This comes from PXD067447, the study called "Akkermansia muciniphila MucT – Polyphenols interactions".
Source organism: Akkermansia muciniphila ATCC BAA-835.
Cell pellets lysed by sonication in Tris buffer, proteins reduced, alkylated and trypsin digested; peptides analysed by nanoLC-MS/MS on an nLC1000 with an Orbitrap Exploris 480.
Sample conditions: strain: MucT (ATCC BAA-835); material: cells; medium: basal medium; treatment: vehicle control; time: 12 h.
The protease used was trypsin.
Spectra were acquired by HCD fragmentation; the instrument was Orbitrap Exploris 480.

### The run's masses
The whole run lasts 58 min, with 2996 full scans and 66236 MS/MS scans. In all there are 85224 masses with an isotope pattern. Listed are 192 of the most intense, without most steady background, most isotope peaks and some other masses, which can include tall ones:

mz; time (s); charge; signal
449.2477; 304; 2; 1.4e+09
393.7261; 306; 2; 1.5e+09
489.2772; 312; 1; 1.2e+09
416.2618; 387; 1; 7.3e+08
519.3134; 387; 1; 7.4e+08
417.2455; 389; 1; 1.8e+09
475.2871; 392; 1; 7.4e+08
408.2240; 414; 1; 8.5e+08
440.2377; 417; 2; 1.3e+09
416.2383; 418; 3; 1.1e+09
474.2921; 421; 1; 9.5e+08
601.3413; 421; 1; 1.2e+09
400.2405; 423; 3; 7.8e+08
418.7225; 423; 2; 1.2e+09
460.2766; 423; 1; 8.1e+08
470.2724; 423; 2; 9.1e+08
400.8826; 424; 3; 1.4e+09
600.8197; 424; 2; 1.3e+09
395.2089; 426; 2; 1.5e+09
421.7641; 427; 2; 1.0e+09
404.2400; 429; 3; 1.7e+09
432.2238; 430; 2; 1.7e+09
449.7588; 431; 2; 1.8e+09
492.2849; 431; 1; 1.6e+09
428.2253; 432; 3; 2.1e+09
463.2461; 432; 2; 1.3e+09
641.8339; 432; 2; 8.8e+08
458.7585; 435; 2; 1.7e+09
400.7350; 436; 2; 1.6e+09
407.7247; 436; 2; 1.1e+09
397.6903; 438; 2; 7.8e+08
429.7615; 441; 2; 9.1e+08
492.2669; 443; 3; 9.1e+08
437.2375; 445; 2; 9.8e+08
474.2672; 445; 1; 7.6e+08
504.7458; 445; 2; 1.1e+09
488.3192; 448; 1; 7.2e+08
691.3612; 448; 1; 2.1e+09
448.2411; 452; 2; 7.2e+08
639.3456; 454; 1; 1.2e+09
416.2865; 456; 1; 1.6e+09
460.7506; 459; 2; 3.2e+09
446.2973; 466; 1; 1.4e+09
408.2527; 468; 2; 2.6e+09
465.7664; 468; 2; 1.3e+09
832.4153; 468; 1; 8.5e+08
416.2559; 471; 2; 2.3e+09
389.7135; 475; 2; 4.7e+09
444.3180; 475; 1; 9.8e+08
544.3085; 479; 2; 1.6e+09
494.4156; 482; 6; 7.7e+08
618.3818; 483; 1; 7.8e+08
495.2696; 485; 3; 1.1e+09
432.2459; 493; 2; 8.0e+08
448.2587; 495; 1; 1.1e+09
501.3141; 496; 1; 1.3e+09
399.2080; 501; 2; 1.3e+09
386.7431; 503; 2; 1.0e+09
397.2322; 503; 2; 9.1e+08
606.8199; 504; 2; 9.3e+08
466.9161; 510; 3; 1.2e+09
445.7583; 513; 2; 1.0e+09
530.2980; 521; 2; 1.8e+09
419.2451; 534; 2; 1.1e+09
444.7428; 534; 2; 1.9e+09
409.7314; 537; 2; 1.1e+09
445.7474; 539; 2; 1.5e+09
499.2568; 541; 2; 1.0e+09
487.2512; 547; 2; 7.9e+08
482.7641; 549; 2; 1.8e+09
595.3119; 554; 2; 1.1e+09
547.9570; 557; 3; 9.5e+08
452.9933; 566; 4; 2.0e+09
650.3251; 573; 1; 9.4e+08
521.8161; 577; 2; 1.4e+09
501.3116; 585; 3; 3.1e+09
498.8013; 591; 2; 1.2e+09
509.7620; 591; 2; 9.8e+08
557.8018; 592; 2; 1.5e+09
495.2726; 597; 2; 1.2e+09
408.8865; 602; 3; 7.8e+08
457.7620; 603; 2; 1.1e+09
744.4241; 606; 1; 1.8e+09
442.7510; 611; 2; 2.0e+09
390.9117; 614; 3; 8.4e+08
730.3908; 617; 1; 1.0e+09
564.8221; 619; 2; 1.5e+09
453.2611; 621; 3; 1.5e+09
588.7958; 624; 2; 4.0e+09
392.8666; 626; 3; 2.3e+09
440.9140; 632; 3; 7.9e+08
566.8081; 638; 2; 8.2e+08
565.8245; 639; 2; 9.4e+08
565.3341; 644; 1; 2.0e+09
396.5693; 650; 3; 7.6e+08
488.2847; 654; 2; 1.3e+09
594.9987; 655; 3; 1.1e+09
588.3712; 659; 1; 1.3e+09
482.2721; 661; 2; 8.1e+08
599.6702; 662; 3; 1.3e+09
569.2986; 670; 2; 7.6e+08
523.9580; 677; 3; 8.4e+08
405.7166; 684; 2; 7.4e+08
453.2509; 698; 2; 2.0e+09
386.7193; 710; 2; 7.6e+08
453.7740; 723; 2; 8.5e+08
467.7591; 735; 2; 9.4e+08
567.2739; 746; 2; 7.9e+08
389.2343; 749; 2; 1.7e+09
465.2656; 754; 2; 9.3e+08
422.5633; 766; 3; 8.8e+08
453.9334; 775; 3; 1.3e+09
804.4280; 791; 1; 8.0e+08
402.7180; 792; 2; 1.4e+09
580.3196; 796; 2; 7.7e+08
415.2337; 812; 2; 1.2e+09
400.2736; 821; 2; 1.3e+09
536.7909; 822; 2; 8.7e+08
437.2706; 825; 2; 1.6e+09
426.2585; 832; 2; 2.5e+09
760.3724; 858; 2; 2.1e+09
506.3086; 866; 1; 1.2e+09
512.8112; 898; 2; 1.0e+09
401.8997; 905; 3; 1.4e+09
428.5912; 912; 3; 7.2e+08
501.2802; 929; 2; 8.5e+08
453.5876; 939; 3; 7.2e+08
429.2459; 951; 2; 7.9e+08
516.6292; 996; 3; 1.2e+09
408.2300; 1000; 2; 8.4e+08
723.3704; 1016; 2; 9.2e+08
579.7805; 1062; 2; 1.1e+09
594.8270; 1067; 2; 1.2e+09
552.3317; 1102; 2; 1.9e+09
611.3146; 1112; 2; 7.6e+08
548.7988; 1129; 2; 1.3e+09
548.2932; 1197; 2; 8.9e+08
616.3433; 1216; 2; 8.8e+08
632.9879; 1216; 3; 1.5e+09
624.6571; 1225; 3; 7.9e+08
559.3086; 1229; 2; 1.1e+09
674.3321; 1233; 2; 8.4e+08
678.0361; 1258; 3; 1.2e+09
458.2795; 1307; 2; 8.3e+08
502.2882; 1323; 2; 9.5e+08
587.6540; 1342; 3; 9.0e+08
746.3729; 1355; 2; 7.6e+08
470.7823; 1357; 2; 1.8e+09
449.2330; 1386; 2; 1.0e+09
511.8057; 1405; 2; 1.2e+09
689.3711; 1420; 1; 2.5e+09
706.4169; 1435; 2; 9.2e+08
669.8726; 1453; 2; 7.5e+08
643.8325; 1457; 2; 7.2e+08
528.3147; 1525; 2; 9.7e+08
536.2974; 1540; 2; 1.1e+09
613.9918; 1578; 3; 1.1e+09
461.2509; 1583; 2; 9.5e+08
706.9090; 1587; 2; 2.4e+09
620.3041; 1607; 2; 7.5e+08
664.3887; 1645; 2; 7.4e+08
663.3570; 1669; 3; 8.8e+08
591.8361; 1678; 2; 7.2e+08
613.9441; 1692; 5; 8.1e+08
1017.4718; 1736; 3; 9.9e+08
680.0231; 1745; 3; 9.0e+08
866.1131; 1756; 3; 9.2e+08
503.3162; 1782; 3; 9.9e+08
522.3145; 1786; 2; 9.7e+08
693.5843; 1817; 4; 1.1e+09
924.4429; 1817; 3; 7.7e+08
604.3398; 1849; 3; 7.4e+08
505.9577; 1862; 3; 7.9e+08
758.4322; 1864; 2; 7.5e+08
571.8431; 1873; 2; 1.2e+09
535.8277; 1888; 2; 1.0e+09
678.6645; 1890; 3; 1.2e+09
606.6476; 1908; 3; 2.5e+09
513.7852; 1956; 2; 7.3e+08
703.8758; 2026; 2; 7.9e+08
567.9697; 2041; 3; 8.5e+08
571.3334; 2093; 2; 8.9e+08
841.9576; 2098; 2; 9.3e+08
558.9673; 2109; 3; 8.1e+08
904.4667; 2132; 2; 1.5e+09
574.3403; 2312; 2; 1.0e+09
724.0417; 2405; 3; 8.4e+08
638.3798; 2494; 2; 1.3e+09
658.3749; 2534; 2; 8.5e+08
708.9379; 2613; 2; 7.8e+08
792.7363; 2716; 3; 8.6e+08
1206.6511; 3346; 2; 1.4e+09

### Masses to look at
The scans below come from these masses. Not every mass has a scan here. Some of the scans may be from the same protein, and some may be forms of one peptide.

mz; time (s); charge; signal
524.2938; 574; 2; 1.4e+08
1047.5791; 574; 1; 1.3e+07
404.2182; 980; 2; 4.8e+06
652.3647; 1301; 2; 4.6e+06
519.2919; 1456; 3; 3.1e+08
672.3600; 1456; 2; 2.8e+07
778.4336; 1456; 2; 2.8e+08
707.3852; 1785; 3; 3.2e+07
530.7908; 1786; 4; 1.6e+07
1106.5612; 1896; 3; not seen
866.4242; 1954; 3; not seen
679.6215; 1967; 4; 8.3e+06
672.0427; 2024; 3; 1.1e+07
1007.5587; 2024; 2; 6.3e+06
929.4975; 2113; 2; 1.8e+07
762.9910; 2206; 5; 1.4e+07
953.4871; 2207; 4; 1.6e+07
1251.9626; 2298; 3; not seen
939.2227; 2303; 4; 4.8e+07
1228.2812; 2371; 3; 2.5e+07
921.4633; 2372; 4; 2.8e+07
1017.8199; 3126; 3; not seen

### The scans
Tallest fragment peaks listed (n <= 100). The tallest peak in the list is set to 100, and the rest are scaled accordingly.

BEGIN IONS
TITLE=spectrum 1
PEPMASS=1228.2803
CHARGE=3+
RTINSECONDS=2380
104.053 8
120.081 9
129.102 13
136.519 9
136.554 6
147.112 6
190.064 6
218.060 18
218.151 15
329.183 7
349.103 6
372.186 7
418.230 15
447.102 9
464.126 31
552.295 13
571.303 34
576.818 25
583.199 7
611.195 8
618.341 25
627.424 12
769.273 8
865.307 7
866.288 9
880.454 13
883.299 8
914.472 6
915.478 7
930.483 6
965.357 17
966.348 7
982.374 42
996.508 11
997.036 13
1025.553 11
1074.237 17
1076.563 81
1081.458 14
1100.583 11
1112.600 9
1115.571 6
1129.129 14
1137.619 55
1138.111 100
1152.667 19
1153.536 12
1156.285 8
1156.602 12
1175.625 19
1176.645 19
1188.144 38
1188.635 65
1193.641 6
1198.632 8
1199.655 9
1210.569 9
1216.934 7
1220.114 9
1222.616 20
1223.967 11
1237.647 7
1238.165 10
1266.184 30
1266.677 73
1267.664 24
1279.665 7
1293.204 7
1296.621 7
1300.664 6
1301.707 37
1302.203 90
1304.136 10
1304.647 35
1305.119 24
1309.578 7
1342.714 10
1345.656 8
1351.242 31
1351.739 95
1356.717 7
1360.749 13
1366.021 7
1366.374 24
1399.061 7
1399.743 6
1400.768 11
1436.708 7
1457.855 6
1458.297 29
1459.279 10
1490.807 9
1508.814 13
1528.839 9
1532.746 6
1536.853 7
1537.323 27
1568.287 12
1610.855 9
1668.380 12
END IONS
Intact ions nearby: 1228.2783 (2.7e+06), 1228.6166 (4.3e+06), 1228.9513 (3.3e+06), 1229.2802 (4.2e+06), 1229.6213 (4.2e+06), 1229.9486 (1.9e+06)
Fragment annotation:
* 104.05 = imm(M)
* 120.08 = imm(F)
* 129.10 = y1-18
* 147.11 = y1
* 190.06 = a2
* 218.06 = b2
* 218.15 = y2
* 329.18 = y3-18
* 349.10 = b3
* 372.19 = internal GTNV
* 418.23 = y4
* 447.10 = b4-17
* 464.13 = b4
* 583.20 = a5
* 611.20 = b5
* 618.34 = y6
* 769.27 = b7
* 865.31 = b8-18
* 866.29 = b8-17
* 880.45 = y8
* 883.30 = b8
* 930.48 = y17-18(2+)
* 965.36 = b9-17
* 982.37 = b9
* 996.51 = y19(2+)
* 1076.56 = y10
* 1081.46 = b10
* 1137.62 = y22(2+)
* 1138.11 = y22(2+) M+1
* 1153.54 = b23-17(2+)
* 1175.63 = y11
* 1188.14 = y23(2+)
* 1222.62 = parent-17(3+)
* 1237.65 = y24(2+)
* 1266.18 = y25(2+)
* 1266.68 = y25(2+) M+1
* 1293.20 = y26-17(2+)
* 1301.71 = y26(2+)
* 1302.20 = y26(2+) M+1
* 1304.14 = b26(2+)
* 1342.71 = y13-18
* 1351.24 = y27(2+)
* 1351.74 = y27(2+) M+1
* 1360.75 = y13
* 1400.77 = y28(2+)
Candidate: NCMDFGTNVVAGVTPGKGGQLFEGKVPVFDTVAEAK (0.99)
Protein: Succinate--CoA ligase [ADP-forming] subunit alpha (sucD, B2UMH4)

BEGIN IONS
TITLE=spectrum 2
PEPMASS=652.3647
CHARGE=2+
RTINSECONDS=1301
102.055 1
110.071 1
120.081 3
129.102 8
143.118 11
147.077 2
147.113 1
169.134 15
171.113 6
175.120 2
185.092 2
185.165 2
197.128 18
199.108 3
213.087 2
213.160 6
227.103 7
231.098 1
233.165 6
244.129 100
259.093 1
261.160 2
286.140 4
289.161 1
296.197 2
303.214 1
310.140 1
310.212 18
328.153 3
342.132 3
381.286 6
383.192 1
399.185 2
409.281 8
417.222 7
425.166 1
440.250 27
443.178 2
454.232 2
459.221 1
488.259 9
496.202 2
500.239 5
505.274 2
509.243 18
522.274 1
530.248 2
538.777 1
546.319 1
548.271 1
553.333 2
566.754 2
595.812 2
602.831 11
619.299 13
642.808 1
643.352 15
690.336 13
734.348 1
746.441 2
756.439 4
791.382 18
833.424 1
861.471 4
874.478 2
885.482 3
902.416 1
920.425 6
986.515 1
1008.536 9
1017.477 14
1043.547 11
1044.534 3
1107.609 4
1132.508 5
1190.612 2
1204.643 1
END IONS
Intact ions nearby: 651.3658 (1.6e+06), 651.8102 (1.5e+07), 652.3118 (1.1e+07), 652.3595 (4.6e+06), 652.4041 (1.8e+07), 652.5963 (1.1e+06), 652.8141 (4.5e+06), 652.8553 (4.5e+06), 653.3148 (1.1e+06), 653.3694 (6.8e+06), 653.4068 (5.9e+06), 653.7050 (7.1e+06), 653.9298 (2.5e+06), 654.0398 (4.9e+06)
Fragment annotation:
* 102.06 = imm(E)
* 120.08 = imm(F)
* 129.10 = y1-18
* 147.11 = y1
* 169.13 = a2
* 197.13 = b2
* 296.20 = b3
* 546.32 = y5
* 602.83 = y11(2+)
* 746.44 = y7
* 861.47 = y8
* 1008.54 = y9
* 1107.61 = y10
Candidate: VPVFDTVAEAKK (0.99)
Protein: Succinate--CoA ligase [ADP-forming] subunit alpha (sucD, B2UMH4)
Looks chimeric with: GIDPETAMAGANR (2+, m/z 651.81): b2 171.11, y1 175.12, b3 286.14, y2 289.16, b4 383.19, y4 417.22, y5 488.26, y6 619.30, y7 690.34, y8 791.38, y9 920.43, y10 1017.48, y11 1132.51

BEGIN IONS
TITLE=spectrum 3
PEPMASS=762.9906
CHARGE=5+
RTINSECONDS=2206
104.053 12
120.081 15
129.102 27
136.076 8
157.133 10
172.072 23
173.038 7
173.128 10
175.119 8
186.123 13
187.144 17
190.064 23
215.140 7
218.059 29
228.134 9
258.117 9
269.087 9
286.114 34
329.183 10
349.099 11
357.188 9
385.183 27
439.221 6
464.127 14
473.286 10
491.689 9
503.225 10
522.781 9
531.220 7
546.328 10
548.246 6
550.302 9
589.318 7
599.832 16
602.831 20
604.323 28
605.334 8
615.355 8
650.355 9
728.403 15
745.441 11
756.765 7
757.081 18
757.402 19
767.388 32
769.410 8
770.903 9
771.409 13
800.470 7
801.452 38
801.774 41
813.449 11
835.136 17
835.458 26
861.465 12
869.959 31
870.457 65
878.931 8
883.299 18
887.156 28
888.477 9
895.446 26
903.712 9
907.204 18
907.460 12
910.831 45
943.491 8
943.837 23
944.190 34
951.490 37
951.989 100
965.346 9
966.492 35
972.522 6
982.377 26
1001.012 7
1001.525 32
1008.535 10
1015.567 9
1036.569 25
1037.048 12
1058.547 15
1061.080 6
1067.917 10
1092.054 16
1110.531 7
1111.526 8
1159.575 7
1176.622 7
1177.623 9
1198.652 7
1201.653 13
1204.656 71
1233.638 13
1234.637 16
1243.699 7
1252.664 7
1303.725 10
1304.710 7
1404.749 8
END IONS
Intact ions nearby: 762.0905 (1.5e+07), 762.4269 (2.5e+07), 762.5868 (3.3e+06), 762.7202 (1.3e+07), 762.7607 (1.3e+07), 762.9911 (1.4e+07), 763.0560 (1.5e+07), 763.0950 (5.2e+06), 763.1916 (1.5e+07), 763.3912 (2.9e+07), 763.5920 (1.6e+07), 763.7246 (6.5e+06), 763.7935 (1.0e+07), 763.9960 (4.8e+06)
Relative to scan 1, the neutral mass is about 128.10 Da heavier. Recurring here: that scan's b2, b3, b4, b8 and b9. Shifted by that mass, divided by the ion's charge: scan 1's y4 to 546.33 (y5 here), y8 to 1008.54 (y9 here), y10 to 1204.66 (y11 here), y11 to 1303.73 (y12 here), y22(2+) to 1201.65 (y23(2+) here).
Fragment annotation:
* 104.05 = imm(M)
* 120.08 = imm(F)
* 129.10 = y1-18
* 190.06 = a2
* 218.06 = b2
* 228.13 = internal VAG
* 329.18 = internal EAK
* 349.10 = b3
* 464.13 = b4
* 546.33 = y5
* 602.83 = y11(2+)
* 861.47 = y8
* 883.30 = b8
* 887.16 = y26(3+)
* 910.83 = y27(3+)
* 965.35 = b9-17
* 982.38 = b9
* 1008.54 = y9
* 1201.65 = y23(2+)
* 1204.66 = y11
* 1303.73 = y12
Candidate: NCMDFGTNVVAGVTPGKGGQLFEGKVPVFDTVAEAKK (0.90)
Protein: Succinate--CoA ligase [ADP-forming] subunit alpha (sucD, B2UMH4)
Looks chimeric with: NGNVYPTHGLGPIAQYMNLAR (3+, m/z 762.72): b2 172.07, y1 175.12, b3 286.11, b4 385.18, y4 473.29, b5 548.25, y5 604.32, y6 767.39, y7 895.45, b11 1110.53, y10 1176.62, y11 1233.64

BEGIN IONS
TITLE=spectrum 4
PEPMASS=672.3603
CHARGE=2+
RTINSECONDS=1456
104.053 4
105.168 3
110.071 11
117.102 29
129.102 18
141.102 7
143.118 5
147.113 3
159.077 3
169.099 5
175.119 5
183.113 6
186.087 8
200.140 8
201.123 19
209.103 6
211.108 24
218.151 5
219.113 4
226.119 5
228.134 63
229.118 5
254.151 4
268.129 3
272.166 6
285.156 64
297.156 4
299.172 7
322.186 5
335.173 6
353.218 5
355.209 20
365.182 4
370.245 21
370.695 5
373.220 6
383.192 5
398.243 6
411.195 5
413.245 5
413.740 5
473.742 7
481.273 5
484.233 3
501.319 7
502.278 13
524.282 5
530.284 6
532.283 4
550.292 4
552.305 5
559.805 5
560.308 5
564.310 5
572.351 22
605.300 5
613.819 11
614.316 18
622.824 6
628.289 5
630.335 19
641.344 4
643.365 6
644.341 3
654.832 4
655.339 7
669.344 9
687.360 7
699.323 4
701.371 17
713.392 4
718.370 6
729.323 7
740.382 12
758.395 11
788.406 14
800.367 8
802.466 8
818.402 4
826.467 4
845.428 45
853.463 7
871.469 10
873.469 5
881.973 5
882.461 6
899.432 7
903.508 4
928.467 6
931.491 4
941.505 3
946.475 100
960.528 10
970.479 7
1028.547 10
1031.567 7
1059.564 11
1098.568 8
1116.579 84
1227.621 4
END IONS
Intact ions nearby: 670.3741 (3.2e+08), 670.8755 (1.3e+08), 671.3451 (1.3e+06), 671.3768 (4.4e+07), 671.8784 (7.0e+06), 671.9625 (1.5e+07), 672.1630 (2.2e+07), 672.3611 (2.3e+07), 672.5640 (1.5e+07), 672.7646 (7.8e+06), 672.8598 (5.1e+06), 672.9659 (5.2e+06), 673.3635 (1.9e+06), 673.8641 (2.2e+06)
Fragment annotation:
* 110.07 = imm(H)
* 129.10 = y1-18
* 147.11 = y1
* 159.08 = internal TG
* 186.09 = internal QG
* 200.14 = a2
* 201.12 = y2-17
* 209.10 = internal HA
* 211.11 = b2-17
* 218.15 = y2
* 219.11 = internal AF
* 228.13 = b2
* 268.13 = b3-17
* 285.16 = b3
* 299.17 = internal QGI
* 355.21 = y3
* 370.25 = a4
* 398.24 = b4
* 473.74 = y10(2+)
* 481.27 = b5-18
* 502.28 = y4
* 530.28 = y11(2+)
* 613.82 = y13-18(2+)
* 614.32 = y13-17(2+)
* 622.82 = y13(2+)
* 630.34 = y6
* 701.37 = y7
* 788.41 = y8
* 845.43 = y9
* 928.47 = y10-18
* 946.48 = y10
* 1059.56 = y11
* 1098.57 = y12-18
* 1116.58 = y12
* 1227.62 = y13-17
Candidate: VQGITGSAGAFHAK (0.99)
Protein: Succinate--CoA ligase [ADP-forming] subunit alpha (sucD, B2UMH4)

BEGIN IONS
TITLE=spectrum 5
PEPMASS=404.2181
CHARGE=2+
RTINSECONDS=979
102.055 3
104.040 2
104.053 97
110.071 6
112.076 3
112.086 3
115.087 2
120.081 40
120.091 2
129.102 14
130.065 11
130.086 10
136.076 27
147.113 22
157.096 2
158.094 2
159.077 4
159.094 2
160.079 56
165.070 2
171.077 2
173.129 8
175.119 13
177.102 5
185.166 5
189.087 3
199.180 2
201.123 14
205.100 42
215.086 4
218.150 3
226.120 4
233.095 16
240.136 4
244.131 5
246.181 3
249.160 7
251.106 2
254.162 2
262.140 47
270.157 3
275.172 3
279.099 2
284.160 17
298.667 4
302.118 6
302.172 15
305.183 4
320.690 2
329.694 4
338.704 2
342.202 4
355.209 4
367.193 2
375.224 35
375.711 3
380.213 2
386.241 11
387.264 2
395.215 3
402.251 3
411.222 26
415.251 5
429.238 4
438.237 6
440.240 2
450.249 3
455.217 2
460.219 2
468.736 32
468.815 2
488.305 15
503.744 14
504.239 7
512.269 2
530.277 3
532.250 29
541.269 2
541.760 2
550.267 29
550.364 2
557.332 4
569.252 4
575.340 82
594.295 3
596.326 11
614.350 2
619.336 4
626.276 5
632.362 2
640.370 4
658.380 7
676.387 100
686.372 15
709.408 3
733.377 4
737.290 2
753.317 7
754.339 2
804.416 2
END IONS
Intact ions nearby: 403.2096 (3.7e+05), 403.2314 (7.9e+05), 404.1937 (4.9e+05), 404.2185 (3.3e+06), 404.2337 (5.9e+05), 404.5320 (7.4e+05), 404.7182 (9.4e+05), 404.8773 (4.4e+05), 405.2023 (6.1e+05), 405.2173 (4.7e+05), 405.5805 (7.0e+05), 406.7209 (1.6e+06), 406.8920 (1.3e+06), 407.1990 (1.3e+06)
Fragment annotation:
* 104.05 = imm(M)
* 129.10 = y1-18
* 130.09 = y1-17
* 147.11 = y1
* 171.08 = internal TS-18
* 173.13 = internal SL-28
* 189.09 = internal TS
* 201.12 = internal SL
* 205.10 = a2
* 215.09 = b2-18
* 233.10 = b2
* 244.13 = y2-18
* 262.14 = y2
* 284.16 = internal TSL-18
* 302.12 = b3-18
* 302.17 = internal TSL
* 329.69 = y6-18(2+)
* 342.20 = internal LID
* 375.22 = y3
* 395.22 = parent-18(2+)
* 488.31 = y4
* 557.33 = y5-18
* 575.34 = y5
* 658.38 = y6-18
* 676.39 = y6
Candidate: MTSLIDK (0.99)
Protein: Succinate--CoA ligase [ADP-forming] subunit alpha (sucD, B2UMH4)

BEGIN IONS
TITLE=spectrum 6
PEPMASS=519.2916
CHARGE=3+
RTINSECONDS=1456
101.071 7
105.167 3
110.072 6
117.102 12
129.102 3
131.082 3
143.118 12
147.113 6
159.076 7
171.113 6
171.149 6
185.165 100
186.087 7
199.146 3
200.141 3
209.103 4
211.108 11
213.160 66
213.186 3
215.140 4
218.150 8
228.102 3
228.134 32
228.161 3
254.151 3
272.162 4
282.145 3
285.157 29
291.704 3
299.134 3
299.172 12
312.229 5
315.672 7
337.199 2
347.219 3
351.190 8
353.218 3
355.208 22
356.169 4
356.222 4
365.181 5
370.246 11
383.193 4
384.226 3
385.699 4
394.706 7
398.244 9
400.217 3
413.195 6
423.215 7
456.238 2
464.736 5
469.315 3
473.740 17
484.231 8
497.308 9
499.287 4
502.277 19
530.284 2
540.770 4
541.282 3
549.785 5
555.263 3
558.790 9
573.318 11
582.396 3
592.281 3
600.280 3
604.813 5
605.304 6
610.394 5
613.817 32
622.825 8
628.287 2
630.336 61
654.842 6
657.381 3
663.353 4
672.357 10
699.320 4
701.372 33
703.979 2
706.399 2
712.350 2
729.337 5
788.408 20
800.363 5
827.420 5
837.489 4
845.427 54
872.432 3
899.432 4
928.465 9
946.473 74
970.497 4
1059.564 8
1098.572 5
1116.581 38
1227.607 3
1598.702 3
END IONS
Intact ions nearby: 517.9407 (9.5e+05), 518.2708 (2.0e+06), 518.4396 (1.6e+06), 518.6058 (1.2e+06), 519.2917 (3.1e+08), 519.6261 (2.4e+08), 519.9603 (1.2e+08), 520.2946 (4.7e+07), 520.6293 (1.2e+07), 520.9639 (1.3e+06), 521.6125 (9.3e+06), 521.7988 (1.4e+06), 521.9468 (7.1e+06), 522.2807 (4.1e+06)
Compared with scan 4, this peptide measures about 212.15 Da heavier. Recurring here: that scan's y8, y9, y10, y10(2+), y11, y11(2+), y12 and y13(2+). Shifted by that mass: scan 4's b3 to 497.31 (b5 here), b4 to 610.39 (b6 here).
Fragment annotation:
* 101.07 = imm(Q)
* 110.07 = imm(H)
* 129.10 = y1-18
* 131.08 = internal TG-28
* 143.12 = internal GI-28
* 147.11 = y1
* 159.08 = internal TG
* 171.11 = internal GI
* 171.15 = internal VV-28
* 185.17 = a2
* 186.09 = internal QG
* 199.15 = internal VV
* 200.14 = y2-18
* 209.10 = internal HA
* 213.16 = b2
* 215.14 = internal IT
* 218.15 = y2
* 228.13 = internal VQ
* 254.15 = internal GIT-18
* 272.16 = internal GIT
* 285.16 = internal VQG
* 299.17 = internal QGI
* 312.23 = b3
* 315.67 = y6(2+)
* 337.20 = y3-18
* 351.19 = y7(2+)
* 355.21 = y3
* 356.17 = internal AFH
* 384.23 = internal VVQG
* 385.70 = y8-18(2+)
* 394.71 = y8(2+)
* 400.22 = internal QGIT
* 413.20 = internal GAFH
* 423.22 = y9(2+)
* 464.74 = y10-18(2+)
* 469.32 = a5
* 473.74 = y10(2+)
* 497.31 = b5
* 502.28 = y4
* 530.28 = y11(2+)
* 549.79 = y12-18(2+)
* 558.79 = y12(2+)
* 573.32 = y5
* 582.40 = a6
* 610.39 = b6
* 613.82 = y13-18(2+)
* 622.83 = y13(2+)
* 630.34 = y6
* 663.35 = y14-18(2+)
* 672.36 = y14(2+)
* 701.37 = y7
* 788.41 = y8
* 827.42 = y9-18
* 837.49 = b9-18
* 845.43 = y9
* 928.47 = y10-18
* 946.47 = y10
* 1059.56 = y11
* 1098.57 = y12-18
* 1116.58 = y12
* 1227.61 = y13-17
Candidate: LVVQGITGSAGAFHAK (0.99)
Protein: Succinate--CoA ligase [ADP-forming] subunit alpha (sucD, B2UMH4)

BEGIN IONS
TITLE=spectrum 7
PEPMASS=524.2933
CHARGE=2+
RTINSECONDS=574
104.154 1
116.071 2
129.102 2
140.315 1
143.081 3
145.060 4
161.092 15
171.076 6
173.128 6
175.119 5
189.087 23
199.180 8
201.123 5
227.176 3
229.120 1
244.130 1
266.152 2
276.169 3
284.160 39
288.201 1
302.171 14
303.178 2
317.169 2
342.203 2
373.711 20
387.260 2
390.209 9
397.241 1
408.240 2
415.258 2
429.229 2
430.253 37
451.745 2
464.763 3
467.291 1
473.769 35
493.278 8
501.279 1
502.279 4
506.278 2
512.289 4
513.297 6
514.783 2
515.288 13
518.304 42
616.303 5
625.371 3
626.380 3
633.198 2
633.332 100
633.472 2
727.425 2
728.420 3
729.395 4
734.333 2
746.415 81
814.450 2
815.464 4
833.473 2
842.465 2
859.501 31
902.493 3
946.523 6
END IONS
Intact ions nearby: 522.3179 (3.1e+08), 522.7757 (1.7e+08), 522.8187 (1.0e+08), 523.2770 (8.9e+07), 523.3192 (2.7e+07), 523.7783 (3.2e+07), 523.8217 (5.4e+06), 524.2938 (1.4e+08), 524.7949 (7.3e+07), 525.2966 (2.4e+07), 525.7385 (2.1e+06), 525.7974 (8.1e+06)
Fragment annotation:
* 161.09 = a2
* 171.08 = b2-18
* 173.13 = internal SL-28
* 175.12 = y1
* 189.09 = b2
* 199.18 = internal LI-28
* 201.12 = internal SL
* 227.18 = internal LI
* 229.12 = internal ID
* 244.13 = internal DK
* 276.17 = y2
* 284.16 = b3-18
* 302.17 = b3
* 317.17 = y5(2+)
* 342.20 = internal LID
* 373.71 = y6(2+)
* 387.26 = a4
* 390.21 = y3
* 397.24 = b4-18
* 415.26 = b4
* 430.25 = y7(2+)
* 464.76 = y8-18(2+)
* 473.77 = y8(2+)
* 501.28 = y4-17
* 515.29 = parent-18(2+)
* 518.30 = y4
* 616.30 = y5-17
* 633.33 = y5
* 729.40 = y6-17
* 746.42 = y6
* 842.47 = y7-17
* 859.50 = y7
* 946.52 = y8
Candidate: TSLIDKNTR (0.99)
Protein: Succinate--CoA ligase [ADP-forming] subunit alpha (sucD, B2UMH4)

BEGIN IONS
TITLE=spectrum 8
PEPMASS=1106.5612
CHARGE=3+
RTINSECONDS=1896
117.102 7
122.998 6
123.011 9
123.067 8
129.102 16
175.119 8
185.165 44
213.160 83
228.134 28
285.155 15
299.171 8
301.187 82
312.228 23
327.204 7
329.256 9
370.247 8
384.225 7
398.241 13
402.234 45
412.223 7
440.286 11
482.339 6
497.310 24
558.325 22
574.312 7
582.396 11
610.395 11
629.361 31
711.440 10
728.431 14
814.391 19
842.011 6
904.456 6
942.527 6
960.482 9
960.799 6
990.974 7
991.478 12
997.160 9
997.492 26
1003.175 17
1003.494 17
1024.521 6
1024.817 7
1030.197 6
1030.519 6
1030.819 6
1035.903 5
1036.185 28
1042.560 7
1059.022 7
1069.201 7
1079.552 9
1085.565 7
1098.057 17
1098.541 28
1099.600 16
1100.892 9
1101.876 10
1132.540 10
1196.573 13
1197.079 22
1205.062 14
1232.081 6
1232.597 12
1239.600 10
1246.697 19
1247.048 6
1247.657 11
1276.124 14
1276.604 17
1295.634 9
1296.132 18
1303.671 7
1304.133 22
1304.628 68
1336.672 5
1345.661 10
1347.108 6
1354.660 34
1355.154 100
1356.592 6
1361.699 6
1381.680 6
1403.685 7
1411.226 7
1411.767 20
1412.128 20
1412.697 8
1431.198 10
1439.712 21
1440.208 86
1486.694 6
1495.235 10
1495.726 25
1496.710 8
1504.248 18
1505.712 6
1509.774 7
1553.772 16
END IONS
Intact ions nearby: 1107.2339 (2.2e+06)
Against scan 6, the neutral mass is about 1761.81 Da heavier. The peaks in common include scan 6's b2, b3, b5 and b6. Moved by the same mass, divided by the ion's charge: that scan's y6(2+) to 1196.57 (y23(2+) here), y7(2+) to 1232.08 (y24(2+) here), y9(2+) to 1304.13 (y26(2+) here), y10(2+) to 1354.66 (y27(2+) here), y12(2+) to 1439.71 (y29(2+) here).
Fragment annotation:
* 129.10 = y1-18
* 185.17 = a2
* 213.16 = b2
* 228.13 = internal VAG
* 285.16 = internal VQG
* 299.17 = internal QGI
* 301.19 = y3
* 312.23 = b3
* 327.20 = internal VVQ
* 384.23 = y4-18
* 398.24 = internal VQGI
* 402.23 = y4
* 440.29 = b4
* 497.31 = b5
* 558.33 = y6
* 582.40 = a6
* 610.40 = b6
* 629.36 = y7
* 711.44 = b7
* 728.43 = y8
* 904.46 = b18-18(2+)
* 1059.02 = y20(2+)
* 1099.60 = y12
* 1100.89 = parent-17(3+)
* 1132.54 = y21(2+)
* 1196.57 = y23(2+)
* 1197.08 = y23(2+) M+1
* 1232.08 = y24(2+)
* 1246.70 = y13
* 1295.63 = b25(2+)
* 1296.13 = b25(2+) M+1
* 1304.13 = y26(2+)
* 1336.67 = b26-17(2+)
* 1345.66 = y27-18(2+)
* 1354.66 = y27(2+)
* 1355.15 = y27(2+) M+1
* 1361.70 = y14
* 1431.20 = y29-17(2+)
* 1439.71 = y29(2+)
* 1495.24 = y30-17(2+)
* 1495.73 = y30-17(2+) M+1
Candidate: LVVQGITGSAGAFHAKNC[Propionamide]MDFGTNVVAGVTPGK (0.65)
Protein: Succinate--CoA ligase [ADP-forming] subunit alpha (sucD, B2UMH4), if the peptide is right

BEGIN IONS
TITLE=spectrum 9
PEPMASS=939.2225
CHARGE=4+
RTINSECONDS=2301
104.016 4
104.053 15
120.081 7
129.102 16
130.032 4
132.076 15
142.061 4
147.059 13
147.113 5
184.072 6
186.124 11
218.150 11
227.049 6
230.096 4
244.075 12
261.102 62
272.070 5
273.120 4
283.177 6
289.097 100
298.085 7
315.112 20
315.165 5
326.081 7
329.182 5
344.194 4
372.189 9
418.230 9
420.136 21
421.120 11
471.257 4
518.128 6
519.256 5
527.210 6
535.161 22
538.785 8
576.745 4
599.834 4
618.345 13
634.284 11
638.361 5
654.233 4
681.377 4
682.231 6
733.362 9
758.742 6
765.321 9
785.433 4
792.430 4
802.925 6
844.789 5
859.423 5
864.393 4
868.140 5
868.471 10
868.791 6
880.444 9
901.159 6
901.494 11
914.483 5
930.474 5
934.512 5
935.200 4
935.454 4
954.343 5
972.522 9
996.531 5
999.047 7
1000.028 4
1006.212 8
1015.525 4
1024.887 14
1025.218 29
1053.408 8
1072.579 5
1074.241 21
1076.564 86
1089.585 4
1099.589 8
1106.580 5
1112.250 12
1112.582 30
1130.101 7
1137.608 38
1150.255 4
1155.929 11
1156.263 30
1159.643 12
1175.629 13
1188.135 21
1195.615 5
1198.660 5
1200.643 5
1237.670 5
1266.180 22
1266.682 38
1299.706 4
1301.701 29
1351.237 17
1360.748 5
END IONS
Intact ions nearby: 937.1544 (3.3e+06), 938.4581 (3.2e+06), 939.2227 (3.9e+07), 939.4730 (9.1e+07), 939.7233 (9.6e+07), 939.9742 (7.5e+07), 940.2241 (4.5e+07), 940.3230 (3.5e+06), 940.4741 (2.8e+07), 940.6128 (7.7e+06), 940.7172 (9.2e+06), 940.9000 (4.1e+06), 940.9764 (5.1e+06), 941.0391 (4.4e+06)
Compared with scan 1, this peptide measures about 71.04 Da heavier. Recurring here: that scan's y13, y19(2+), y22(2+), y23(2+), y24(2+), y25(2+), y26(2+) and y27(2+). Shifted by that mass: scan 1's b2 to 289.10, b3 to 420.14, b4 to 535.16, b5 to 682.23, b8 to 954.34.
Fragment annotation:
* 104.05 = imm(M)
* 120.08 = imm(F)
* 129.10 = y1-18
* 147.11 = y1
* 186.12 = internal GK
* 218.15 = y2
* 261.10 = a2
* 272.07 = b2-17
* 273.12 = internal GTN
* 283.18 = internal PGK
* 289.10 = b2
* 315.17 = internal TNV
* 329.18 = y3-18
* 344.19 = internal PVF
* 372.19 = internal GTNV
* 418.23 = y4
* 420.14 = b3
* 421.12 = internal C[Propionamide]MD
* 535.16 = b4
* 538.79 = y10(2+)
* 618.35 = y6
* 654.23 = a5
* 682.23 = b5
* 758.74 = y22(3+)
* 792.43 = y23(3+)
* 868.14 = y26(3+)
* 868.47 = y26(3+) M+1
* 880.44 = y8
* 901.16 = y27(3+)
* 901.49 = y27(3+) M+1
* 954.34 = b8
* 996.53 = y19(2+)
* 1024.89 = y31(3+)
* 1025.22 = y31(3+) M+1
* 1053.41 = b9
* 1076.56 = y10
* 1112.25 = y33(3+)
* 1112.58 = y33(3+) M+1
* 1137.61 = y22(2+)
* 1155.93 = y34(3+)
* 1156.26 = y34(3+) M+1
* 1175.63 = y11
* 1188.14 = y23(2+)
* 1237.67 = y24(2+)
* 1266.18 = y25(2+)
* 1266.68 = y25(2+) M+1
* 1301.70 = y26(2+)
* 1351.24 = y27(2+)
* 1360.75 = y13
Candidate: NC[Propionamide]MDFGTNVVAGVTPGKGGQLFEGKVPVFDTVAEAK (0.75)
Protein: Succinate--CoA ligase [ADP-forming] subunit alpha (sucD, B2UMH4), if the peptide is right

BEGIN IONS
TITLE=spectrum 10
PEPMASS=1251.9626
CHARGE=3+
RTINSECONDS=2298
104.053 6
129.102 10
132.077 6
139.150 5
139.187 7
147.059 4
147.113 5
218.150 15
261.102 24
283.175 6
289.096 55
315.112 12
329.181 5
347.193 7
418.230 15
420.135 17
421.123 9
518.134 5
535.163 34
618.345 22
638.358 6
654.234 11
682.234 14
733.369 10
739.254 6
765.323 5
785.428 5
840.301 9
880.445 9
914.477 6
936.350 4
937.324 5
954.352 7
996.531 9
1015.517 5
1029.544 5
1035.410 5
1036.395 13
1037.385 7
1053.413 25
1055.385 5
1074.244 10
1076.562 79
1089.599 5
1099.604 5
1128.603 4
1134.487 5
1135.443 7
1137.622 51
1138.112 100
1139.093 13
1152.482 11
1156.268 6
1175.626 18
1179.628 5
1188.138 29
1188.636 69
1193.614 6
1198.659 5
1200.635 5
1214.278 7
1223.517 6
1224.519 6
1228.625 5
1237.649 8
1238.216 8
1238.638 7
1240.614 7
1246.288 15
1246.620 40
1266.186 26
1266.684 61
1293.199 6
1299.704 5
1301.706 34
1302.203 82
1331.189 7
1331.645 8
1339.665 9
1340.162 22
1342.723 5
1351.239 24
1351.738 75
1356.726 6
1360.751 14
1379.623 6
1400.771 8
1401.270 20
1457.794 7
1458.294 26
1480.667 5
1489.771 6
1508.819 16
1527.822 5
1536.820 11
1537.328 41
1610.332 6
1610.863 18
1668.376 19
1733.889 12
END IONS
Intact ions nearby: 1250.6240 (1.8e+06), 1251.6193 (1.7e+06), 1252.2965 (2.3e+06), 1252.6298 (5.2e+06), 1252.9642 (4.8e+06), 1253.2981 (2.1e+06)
Compared with scan 1, this peptide measures about 71.05 Da heavier. Recurring here: that scan's y13, y22(2+), y23(2+), y24(2+), y25(2+), y26(2+), y27(2+) and y28(2+). Moved by the same mass: that scan's b4 to 535.16, b5 to 682.23, b7 to 840.30, b8 to 954.35, b9 to 1053.41.
Fragment annotation:
* 104.05 = imm(M)
* 129.10 = y1-18
* 147.11 = y1
* 218.15 = y2
* 261.10 = a2
* 283.18 = internal PGK
* 289.10 = b2
* 329.18 = y3-18
* 347.19 = y3
* 418.23 = y4
* 420.14 = b3
* 421.12 = internal C[Propionamide]MD
* 518.13 = b4-17
* 535.16 = b4
* 618.35 = y6
* 654.23 = a5
* 682.23 = b5
* 733.37 = y7
* 739.25 = b6
* 840.30 = b7
* 880.45 = y8
* 936.35 = b8-18
* 937.32 = b8-17
* 954.35 = b8
* 996.53 = y19(2+)
* 1035.41 = b9-18
* 1036.40 = b9-17
* 1053.41 = b9
* 1076.56 = y10
* 1128.60 = y22-18(2+)
* 1134.49 = b10-18
* 1135.44 = b10-17
* 1137.62 = y22(2+)
* 1152.48 = b10
* 1175.63 = y11
* 1179.63 = y23-17(2+)
* 1188.14 = y23(2+)
* 1188.64 = y23(2+) M+1
* 1223.52 = b11
* 1224.52 = b11 M+1
* 1237.65 = y24(2+)
* 1246.29 = parent-17(3+)
* 1246.62 = parent-17(3+) M+1
* 1266.19 = y25(2+)
* 1266.68 = y25(2+) M+1
* 1293.20 = y26-17(2+)
* 1301.71 = y26(2+)
* 1302.20 = y26(2+) M+1
* 1339.67 = b26(2+)
* 1340.16 = b26(2+) M+1
* 1342.72 = y13-18
* 1351.24 = y27(2+)
* 1351.74 = y27(2+) M+1
* 1360.75 = y13
* 1379.62 = b13
* 1400.77 = y28(2+)
* 1401.27 = y28(2+) M+1
* 1457.79 = y29(2+)
* 1480.67 = b14
* 1489.77 = y14
* 1527.82 = y31-18(2+)
* 1536.82 = y31(2+)
* 1610.33 = y32(2+)
Candidate: NC[Propionamide]MDFGTNVVAGVTPGKGGQLFEGKVPVFDTVAEAK (0.75)
Protein: Succinate--CoA ligase [ADP-forming] subunit alpha (sucD, B2UMH4), if the peptide is right

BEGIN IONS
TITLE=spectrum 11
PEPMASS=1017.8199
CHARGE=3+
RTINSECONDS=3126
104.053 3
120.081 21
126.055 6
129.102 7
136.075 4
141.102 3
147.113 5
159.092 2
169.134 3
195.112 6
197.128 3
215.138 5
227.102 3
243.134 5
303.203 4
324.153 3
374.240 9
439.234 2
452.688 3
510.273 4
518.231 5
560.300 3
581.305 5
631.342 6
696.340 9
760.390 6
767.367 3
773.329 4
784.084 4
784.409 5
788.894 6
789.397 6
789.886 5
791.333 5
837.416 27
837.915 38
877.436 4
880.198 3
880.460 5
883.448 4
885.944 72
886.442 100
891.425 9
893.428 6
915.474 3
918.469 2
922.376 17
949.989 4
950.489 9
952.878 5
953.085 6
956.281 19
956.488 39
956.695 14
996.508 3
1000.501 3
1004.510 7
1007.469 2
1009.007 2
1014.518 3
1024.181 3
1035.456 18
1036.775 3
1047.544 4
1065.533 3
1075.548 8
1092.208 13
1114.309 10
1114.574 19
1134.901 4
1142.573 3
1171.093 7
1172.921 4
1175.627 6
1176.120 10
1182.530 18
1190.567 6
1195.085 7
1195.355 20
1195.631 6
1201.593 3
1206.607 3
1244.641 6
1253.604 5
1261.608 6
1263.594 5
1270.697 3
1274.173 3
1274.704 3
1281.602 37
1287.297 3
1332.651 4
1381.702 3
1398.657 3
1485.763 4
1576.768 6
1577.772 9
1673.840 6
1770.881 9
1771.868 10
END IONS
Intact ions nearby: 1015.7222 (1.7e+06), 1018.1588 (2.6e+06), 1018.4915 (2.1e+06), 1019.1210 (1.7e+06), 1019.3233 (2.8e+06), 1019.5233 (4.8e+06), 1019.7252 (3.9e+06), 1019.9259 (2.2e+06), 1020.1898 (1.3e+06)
Fragment annotation:
* 104.05 = imm(M)
* 120.08 = imm(F)
* 129.10 = y1-18
* 147.11 = y1
* 303.20 = y3
* 374.24 = y4
* 439.23 = internal PPPF
* 452.69 = b9-18(2+)
* 510.27 = internal PPPFA
* 518.23 = b10(2+)
* 560.30 = y6
* 631.34 = y7
* 760.39 = y8
* 773.33 = b8-18
* 788.89 = y16(2+)
* 789.40 = y16(2+) M+1
* 791.33 = b8
* 837.42 = y17(2+)
* 837.92 = y17(2+) M+1
* 877.44 = y18-17(2+)
* 885.94 = y18(2+)
* 886.44 = y18(2+) M+1
* 891.43 = y9
* 922.38 = b9
* 1000.50 = y20-17(2+)
* 1004.51 = y10
* 1007.47 = a10
* 1009.01 = y20(2+)
* 1035.46 = b10
* 1075.55 = y11
* 1182.53 = b11
* 1190.57 = y12
* 1201.59 = y24-17(2+)
* 1253.60 = a12
* 1261.61 = y13
* 1263.59 = b12-18
* 1281.60 = b12
* 1332.65 = y14
* 1576.77 = y16
* 1577.77 = y16 M+1
* 1673.84 = y17
* 1770.88 = y18
Candidate: KATDCNASMIFVPPPFAADAIMEAADAGVK (0.90)
Protein: Succinate--CoA ligase [ADP-forming] subunit alpha (sucD, B2UMH4)

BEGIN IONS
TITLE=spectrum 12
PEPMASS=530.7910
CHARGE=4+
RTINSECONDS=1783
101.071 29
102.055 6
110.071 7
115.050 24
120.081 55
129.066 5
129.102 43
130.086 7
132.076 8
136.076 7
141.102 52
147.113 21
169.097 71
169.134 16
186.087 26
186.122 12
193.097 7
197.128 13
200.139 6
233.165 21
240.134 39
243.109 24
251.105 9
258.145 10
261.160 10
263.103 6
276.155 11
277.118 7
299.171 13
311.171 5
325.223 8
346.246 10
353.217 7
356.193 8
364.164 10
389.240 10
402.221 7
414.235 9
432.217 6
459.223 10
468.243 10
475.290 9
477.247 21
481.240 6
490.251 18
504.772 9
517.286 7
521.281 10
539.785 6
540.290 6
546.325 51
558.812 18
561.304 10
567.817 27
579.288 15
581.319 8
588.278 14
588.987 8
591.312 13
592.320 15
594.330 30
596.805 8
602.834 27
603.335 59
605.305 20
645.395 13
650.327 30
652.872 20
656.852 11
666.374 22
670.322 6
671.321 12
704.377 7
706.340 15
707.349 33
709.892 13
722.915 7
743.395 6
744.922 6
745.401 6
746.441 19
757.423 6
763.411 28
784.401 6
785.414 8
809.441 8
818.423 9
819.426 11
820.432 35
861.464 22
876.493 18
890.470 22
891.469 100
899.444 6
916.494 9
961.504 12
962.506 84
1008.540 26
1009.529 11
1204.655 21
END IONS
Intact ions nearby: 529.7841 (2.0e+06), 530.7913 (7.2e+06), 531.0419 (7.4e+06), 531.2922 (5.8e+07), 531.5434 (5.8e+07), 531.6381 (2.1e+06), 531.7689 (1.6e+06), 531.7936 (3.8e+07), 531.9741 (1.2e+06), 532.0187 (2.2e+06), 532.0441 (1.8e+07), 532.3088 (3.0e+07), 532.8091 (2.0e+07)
Relative to scan 2, the neutral mass is about 816.42 Da heavier. Recurring here: scan 2's y1, y5, y7, y8, y9 and y11(2+).
Fragment annotation:
* 101.07 = imm(Q)
* 102.06 = imm(E)
* 115.05 = b2
* 120.08 = imm(F)
* 129.10 = y1-18
* 130.09 = y1-17
* 147.11 = y1
* 243.11 = b3
* 325.22 = internal KVP
* 346.25 = y3
* 356.19 = b4
* 402.22 = y11(3+)
* 414.24 = internal EGKV
* 459.22 = internal PVFD
* 475.29 = y4
* 504.77 = y9(2+)
* 546.33 = y5
* 588.99 = y16(3+)
* 594.33 = y11-17(2+)
* 602.83 = y11(2+)
* 645.40 = y6
* 671.32 = b7-18
* 744.92 = y14(2+)
* 746.44 = y7
* 809.44 = y15(2+)
* 861.46 = y8
* 916.49 = b9
* 1008.54 = y9
* 1204.66 = y11
Candidate: GGQLFEGKVPVFDTVAEAKK (0.99)
Protein: Succinate--CoA ligase [ADP-forming] subunit alpha (sucD, B2UMH4)
Looks chimeric with: GQLLAFAEGR (2+, m/z 531.29): b2 186.09, b3 299.17, y5 579.29, y6 650.33, y7 763.41, y8 876.49

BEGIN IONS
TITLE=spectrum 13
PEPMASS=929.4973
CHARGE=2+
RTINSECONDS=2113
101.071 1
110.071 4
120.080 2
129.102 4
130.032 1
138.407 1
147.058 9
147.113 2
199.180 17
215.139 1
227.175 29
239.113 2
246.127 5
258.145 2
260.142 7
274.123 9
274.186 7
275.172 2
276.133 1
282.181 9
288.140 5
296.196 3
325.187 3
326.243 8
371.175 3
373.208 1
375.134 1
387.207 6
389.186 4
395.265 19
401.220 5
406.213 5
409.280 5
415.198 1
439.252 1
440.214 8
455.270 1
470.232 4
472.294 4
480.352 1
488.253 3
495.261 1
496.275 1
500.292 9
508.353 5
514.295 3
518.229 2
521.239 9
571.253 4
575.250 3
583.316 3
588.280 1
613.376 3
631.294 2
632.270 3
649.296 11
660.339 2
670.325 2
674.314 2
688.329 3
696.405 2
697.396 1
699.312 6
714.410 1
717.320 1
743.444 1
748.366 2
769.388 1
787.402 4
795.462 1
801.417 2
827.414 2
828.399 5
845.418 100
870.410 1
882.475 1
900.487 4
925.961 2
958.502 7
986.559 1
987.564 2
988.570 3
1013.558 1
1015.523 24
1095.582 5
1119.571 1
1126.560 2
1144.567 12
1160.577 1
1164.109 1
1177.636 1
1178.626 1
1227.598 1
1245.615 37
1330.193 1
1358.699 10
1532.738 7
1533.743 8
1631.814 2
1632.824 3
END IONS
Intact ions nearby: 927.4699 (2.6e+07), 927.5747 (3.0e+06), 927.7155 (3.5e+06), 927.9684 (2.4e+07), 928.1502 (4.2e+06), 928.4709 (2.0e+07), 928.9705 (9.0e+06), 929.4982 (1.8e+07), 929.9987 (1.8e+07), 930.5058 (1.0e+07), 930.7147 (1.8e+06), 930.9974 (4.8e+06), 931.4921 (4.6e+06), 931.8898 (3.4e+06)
Fragment annotation:
* 101.07 = imm(Q)
* 129.10 = y1-18
* 147.11 = y1
* 199.18 = a2
* 215.14 = internal IT
* 227.18 = b2
* 246.13 = internal VC[Propionamide]-28
* 258.15 = y2-17
* 260.14 = internal C[Propionamide]I-28
* 274.12 = internal VC[Propionamide]
* 275.17 = y2
* 288.14 = internal C[Propionamide]I
* 325.19 = internal PVQ
* 326.24 = b3
* 375.13 = internal QDM
* 387.21 = internal IVC[Propionamide]
* 389.19 = y3-17
* 406.21 = y3
* 440.21 = internal PVQD
* 472.29 = a4
* 488.25 = internal VC[Propionamide]IT
* 500.29 = b4
* 518.23 = internal C[Propionamide]ITE
* 521.24 = y4
* 571.25 = internal PVQDM
* 613.38 = b5
* 632.27 = y5-17
* 649.30 = y5
* 696.41 = b6-18
* 699.31 = internal PVQDMQ
* 748.37 = y6
* 827.41 = y7-18
* 828.40 = y7-17
* 845.42 = y7
* 882.48 = b8-18
* 900.49 = b8
* 958.50 = y8
* 1015.52 = y9
* 1126.56 = y10-18
* 1144.57 = y10
* 1227.60 = y11-18
* 1245.62 = y11
* 1358.70 = y12
* 1532.74 = y13
* 1533.74 = y13 M+1
* 1631.81 = y14
* 1632.82 = y14 M+1
Candidate: LIVC[Propionamide]ITEGIPVQDMQK (0.90)
Protein: Succinate--CoA ligase [ADP-forming] subunit alpha (sucD, B2UMH4)

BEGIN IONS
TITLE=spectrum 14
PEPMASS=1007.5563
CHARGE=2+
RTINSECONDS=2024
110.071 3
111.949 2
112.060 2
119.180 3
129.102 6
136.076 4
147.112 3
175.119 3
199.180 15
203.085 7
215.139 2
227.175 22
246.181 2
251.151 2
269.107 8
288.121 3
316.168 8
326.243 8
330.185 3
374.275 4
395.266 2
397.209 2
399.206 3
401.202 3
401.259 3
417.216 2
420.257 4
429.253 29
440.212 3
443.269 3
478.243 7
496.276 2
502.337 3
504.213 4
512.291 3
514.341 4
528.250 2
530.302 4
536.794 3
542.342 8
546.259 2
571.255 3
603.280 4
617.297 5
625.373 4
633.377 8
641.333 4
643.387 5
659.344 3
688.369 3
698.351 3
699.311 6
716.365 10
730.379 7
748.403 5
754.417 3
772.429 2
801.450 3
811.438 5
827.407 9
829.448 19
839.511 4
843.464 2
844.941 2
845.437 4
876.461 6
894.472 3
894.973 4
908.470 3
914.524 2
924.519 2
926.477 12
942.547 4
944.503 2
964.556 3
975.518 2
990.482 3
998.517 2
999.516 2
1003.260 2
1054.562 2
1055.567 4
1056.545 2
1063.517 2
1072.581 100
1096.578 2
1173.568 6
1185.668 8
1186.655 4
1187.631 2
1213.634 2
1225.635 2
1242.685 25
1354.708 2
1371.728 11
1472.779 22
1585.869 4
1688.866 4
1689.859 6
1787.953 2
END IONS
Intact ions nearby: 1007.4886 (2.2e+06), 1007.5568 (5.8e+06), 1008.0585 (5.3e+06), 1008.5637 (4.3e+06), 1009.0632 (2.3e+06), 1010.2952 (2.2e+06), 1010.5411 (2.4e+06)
Relative to scan 13, this peptide measures about 156.12 Da heavier. Recurring here: that scan's b2, b3 and y1. Moved by the same mass: that scan's y13 to 1688.87 (y15 here), y14 to 1787.95 (y16 here).
Fragment annotation:
* 129.10 = y1-18
* 147.11 = y1
* 199.18 = a2
* 203.09 = internal VC
* 215.14 = internal IT
* 227.18 = b2
* 246.18 = y2
* 288.12 = internal TEG
* 316.17 = internal IVC
* 326.24 = b3
* 374.28 = y3
* 397.21 = internal EGIP
* 401.20 = internal ITEG
* 401.26 = a4
* 417.22 = internal VCIT
* 429.25 = b4
* 440.21 = internal PVQD
* 502.34 = y4
* 514.34 = a5
* 536.79 = y9(2+)
* 542.34 = b5
* 571.26 = internal PVQDM
* 625.37 = b6-18
* 633.38 = y5
* 643.39 = b6
* 699.31 = internal PVQDMQ
* 748.40 = y6
* 754.42 = b7-18
* 772.43 = b7
* 801.45 = a8
* 811.44 = b8-18
* 829.45 = b8
* 844.94 = y15(2+)
* 845.44 = y15(2+) M+1
* 876.46 = y7
* 894.47 = y16(2+)
* 894.97 = y16(2+) M+1
* 924.52 = b9-18
* 975.52 = y8
* 1054.56 = y9-18
* 1055.57 = y9-17
* 1072.58 = y9
* 1185.67 = y10
* 1242.69 = y11
* 1354.71 = y12-17
* 1371.73 = y12
* 1472.78 = y13
* 1585.87 = y14
* 1688.87 = y15
* 1689.86 = y15 M+1
* 1787.95 = y16
Candidate: LIVCITEGIPVQDMQKVK (0.99)
Protein: Succinate--CoA ligase [ADP-forming] subunit alpha (sucD, B2UMH4)

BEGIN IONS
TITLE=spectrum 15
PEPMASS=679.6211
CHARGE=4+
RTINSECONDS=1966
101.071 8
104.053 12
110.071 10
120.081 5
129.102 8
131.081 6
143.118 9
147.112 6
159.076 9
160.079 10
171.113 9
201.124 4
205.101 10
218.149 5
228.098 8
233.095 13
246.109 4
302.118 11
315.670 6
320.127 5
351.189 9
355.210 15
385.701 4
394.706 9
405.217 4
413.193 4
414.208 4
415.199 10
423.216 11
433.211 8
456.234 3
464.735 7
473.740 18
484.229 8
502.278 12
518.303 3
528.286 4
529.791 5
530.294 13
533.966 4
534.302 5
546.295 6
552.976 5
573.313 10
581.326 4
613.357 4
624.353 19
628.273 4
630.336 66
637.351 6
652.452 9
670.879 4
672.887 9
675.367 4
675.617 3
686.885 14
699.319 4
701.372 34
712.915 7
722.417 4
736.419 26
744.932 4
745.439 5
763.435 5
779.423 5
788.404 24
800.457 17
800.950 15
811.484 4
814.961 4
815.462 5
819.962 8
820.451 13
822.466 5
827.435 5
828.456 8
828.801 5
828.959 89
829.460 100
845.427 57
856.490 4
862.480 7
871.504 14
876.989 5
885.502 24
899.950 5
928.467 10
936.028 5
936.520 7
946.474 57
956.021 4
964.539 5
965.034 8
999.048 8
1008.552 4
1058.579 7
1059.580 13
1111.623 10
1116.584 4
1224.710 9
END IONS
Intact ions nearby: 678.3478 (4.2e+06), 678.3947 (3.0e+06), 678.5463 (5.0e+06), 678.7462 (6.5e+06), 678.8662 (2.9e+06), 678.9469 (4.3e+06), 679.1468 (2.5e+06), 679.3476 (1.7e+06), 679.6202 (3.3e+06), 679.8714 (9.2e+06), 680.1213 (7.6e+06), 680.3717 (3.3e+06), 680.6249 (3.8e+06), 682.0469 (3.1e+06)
Compared with scan 6, the neutral mass is about 1159.60 Da heavier. Shared peaks include that scan's y7(2+), y8, y8(2+), y9, y9(2+), y10, y10(2+) and y12.
Fragment annotation:
* 101.07 = imm(Q)
* 104.05 = imm(M)
* 110.07 = imm(H)
* 120.08 = imm(F)
* 129.10 = y1-18
* 131.08 = internal TG-28
* 143.12 = internal GI-28
* 147.11 = y1
* 159.08 = internal TG
* 171.11 = internal GI
* 201.12 = y2-17
* 205.10 = a2
* 218.15 = y2
* 228.10 = internal TGS-18
* 233.10 = b2
* 246.11 = internal TGS
* 302.12 = b3-18
* 315.67 = y6(2+)
* 320.13 = b3
* 351.19 = y7(2+)
* 355.21 = y3
* 385.70 = y8-18(2+)
* 394.71 = y8(2+)
* 405.22 = a4
* 413.19 = internal GAFH
* 414.21 = y9-18(2+)
* 415.20 = b4-18
* 423.22 = y9(2+)
* 433.21 = b4
* 464.74 = y10-18(2+)
* 473.74 = y10(2+)
* 502.28 = y4
* 518.30 = a5
* 528.29 = b5-18
* 533.97 = b14(3+)
* 534.30 = b14(3+) M+1
* 546.30 = b5
* 552.98 = b15(3+)
* 573.31 = y5
* 624.35 = b17(3+)
* 630.34 = y6
* 637.35 = b11(2+)
* 675.37 = parent-17(4+)
* 675.62 = parent-17(4+) M+1
* 686.89 = b12(2+)
* 701.37 = y7
* 736.42 = b13(2+)
* 788.40 = y8
* 820.45 = b15-17(2+)
* 828.46 = y24(3+)
* 828.96 = b15(2+)
* 829.46 = b15(2+) M+1
* 845.43 = y9
* 856.49 = y17(2+)
* 876.99 = b16-17(2+)
* 885.50 = b16(2+)
* 928.47 = y10-18
* 936.03 = b17(2+)
* 946.47 = y10
* 956.02 = b18-17(2+)
* 964.54 = b18(2+)
* 965.03 = b18(2+) M+1
* 999.05 = b19-18(2+)
* 1116.58 = y12
Candidate: MTSLIDKNTRLVVQGITGSAGAFHAK (0.99)
Protein: Succinate--CoA ligase [ADP-forming] subunit alpha (sucD, B2UMH4)

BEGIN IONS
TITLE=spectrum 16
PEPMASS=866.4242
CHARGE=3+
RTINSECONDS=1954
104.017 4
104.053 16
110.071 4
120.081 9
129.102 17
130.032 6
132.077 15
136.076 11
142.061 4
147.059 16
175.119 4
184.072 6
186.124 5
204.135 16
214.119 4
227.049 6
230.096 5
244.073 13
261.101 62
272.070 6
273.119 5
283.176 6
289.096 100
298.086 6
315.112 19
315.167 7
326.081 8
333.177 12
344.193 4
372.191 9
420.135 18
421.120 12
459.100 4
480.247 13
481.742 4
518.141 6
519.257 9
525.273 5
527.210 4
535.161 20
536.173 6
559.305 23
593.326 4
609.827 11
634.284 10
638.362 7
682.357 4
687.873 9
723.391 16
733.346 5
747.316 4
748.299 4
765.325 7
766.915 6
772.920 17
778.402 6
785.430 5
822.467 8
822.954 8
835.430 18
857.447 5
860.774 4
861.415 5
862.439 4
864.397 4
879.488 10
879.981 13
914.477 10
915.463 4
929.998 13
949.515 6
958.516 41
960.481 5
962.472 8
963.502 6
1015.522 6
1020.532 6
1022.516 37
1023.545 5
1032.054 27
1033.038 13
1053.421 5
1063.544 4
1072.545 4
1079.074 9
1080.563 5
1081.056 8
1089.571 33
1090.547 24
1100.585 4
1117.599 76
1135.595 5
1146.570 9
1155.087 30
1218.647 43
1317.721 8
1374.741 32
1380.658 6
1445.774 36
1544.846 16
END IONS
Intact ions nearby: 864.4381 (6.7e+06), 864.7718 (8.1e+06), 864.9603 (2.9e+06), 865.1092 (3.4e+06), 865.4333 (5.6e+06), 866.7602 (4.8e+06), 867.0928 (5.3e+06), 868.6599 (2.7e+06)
Fragment annotation:
* 104.05 = imm(M)
* 120.08 = imm(F)
* 129.10 = y1-18
* 186.12 = y2-18
* 204.14 = y2
* 214.12 = internal NV
* 261.10 = a2
* 272.07 = b2-17
* 273.12 = internal GTN
* 283.18 = internal PGK
* 289.10 = b2
* 315.17 = y3-18
* 333.18 = y3
* 372.19 = internal GTNV
* 420.14 = b3
* 421.12 = internal C[Propionamide]MD
* 480.25 = y4
* 518.14 = b4-17
* 535.16 = b4
* 559.31 = y11(2+)
* 593.33 = y5
* 609.83 = y12(2+)
* 687.87 = y14(2+)
* 723.39 = y15(2+)
* 772.92 = y16(2+)
* 778.40 = y7
* 822.47 = y17(2+)
* 835.43 = y8
* 879.49 = y18(2+)
* 930.00 = y19(2+)
* 949.52 = y20-18(2+)
* 958.52 = y20(2+)
* 1020.53 = y10
* 1023.55 = y21-17(2+)
* 1032.05 = y21(2+)
* 1053.42 = b9
* 1080.56 = y22-18(2+)
* 1081.06 = y22-17(2+)
* 1089.57 = y22(2+)
* 1100.59 = y11-17
* 1117.60 = y11
* 1146.57 = y23-17(2+)
* 1155.09 = y23(2+)
* 1218.65 = y12
* 1317.72 = y13
* 1374.74 = y14
* 1445.77 = y15
* 1544.85 = y16
Candidate: NC[Propionamide]MDFGTNVVAGVTPGKGGQLFEGK (0.75)
Protein: Succinate--CoA ligase [ADP-forming] subunit alpha (sucD, B2UMH4), if the peptide is right

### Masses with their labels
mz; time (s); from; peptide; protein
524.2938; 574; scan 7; TSLIDKNTR; sucD
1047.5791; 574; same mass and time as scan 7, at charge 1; TSLIDKNTR; sucD
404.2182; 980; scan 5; MTSLIDK; sucD
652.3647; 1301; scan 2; VPVFDTVAEAKK; sucD
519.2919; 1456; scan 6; LVVQGITGSAGAFHAK; sucD
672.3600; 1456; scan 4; VQGITGSAGAFHAK; sucD
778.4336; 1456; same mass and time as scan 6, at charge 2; LVVQGITGSAGAFHAK; sucD
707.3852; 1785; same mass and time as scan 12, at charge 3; GGQLFEGKVPVFDTVAEAKK; sucD
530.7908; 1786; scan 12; GGQLFEGKVPVFDTVAEAKK; sucD
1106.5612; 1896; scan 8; LVVQGITGSAGAFHAKNC[Propionamide]MDFGTNVVAGVTPGK (uncertain); sucD, if the peptide is right
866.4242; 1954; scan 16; NC[Propionamide]MDFGTNVVAGVTPGKGGQLFEGK (uncertain); sucD, if the peptide is right
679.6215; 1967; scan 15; MTSLIDKNTRLVVQGITGSAGAFHAK; sucD
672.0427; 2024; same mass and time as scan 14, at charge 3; LIVCITEGIPVQDMQKVK; sucD
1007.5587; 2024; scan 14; LIVCITEGIPVQDMQKVK; sucD
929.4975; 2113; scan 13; LIVC[Propionamide]ITEGIPVQDMQK; sucD
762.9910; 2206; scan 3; NCMDFGTNVVAGVTPGKGGQLFEGKVPVFDTVAEAKK; sucD
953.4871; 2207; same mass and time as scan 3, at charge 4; NCMDFGTNVVAGVTPGKGGQLFEGKVPVFDTVAEAKK; sucD
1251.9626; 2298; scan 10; NC[Propionamide]MDFGTNVVAGVTPGKGGQLFEGKVPVFDTVAEAK (uncertain); sucD, if the peptide is right
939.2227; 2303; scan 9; NC[Propionamide]MDFGTNVVAGVTPGKGGQLFEGKVPVFDTVAEAK (uncertain); sucD, if the peptide is right
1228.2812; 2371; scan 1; NCMDFGTNVVAGVTPGKGGQLFEGKVPVFDTVAEAK; sucD
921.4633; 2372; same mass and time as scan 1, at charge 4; NCMDFGTNVVAGVTPGKGGQLFEGKVPVFDTVAEAK; sucD
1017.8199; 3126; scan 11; KATDCNASMIFVPPPFAADAIMEAADAGVK; sucD

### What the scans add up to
- Scans 1, 2, 3, 4, 5, 6, 7, 11, 12, 13, 14 and 15: 12 peptides of Succinate--CoA ligase [ADP-forming] subunit alpha (sucD, B2UMH4). These scans cover residues 1-110 of its 295 residues. Scans 8, 9, 10 and 16 may belong here too.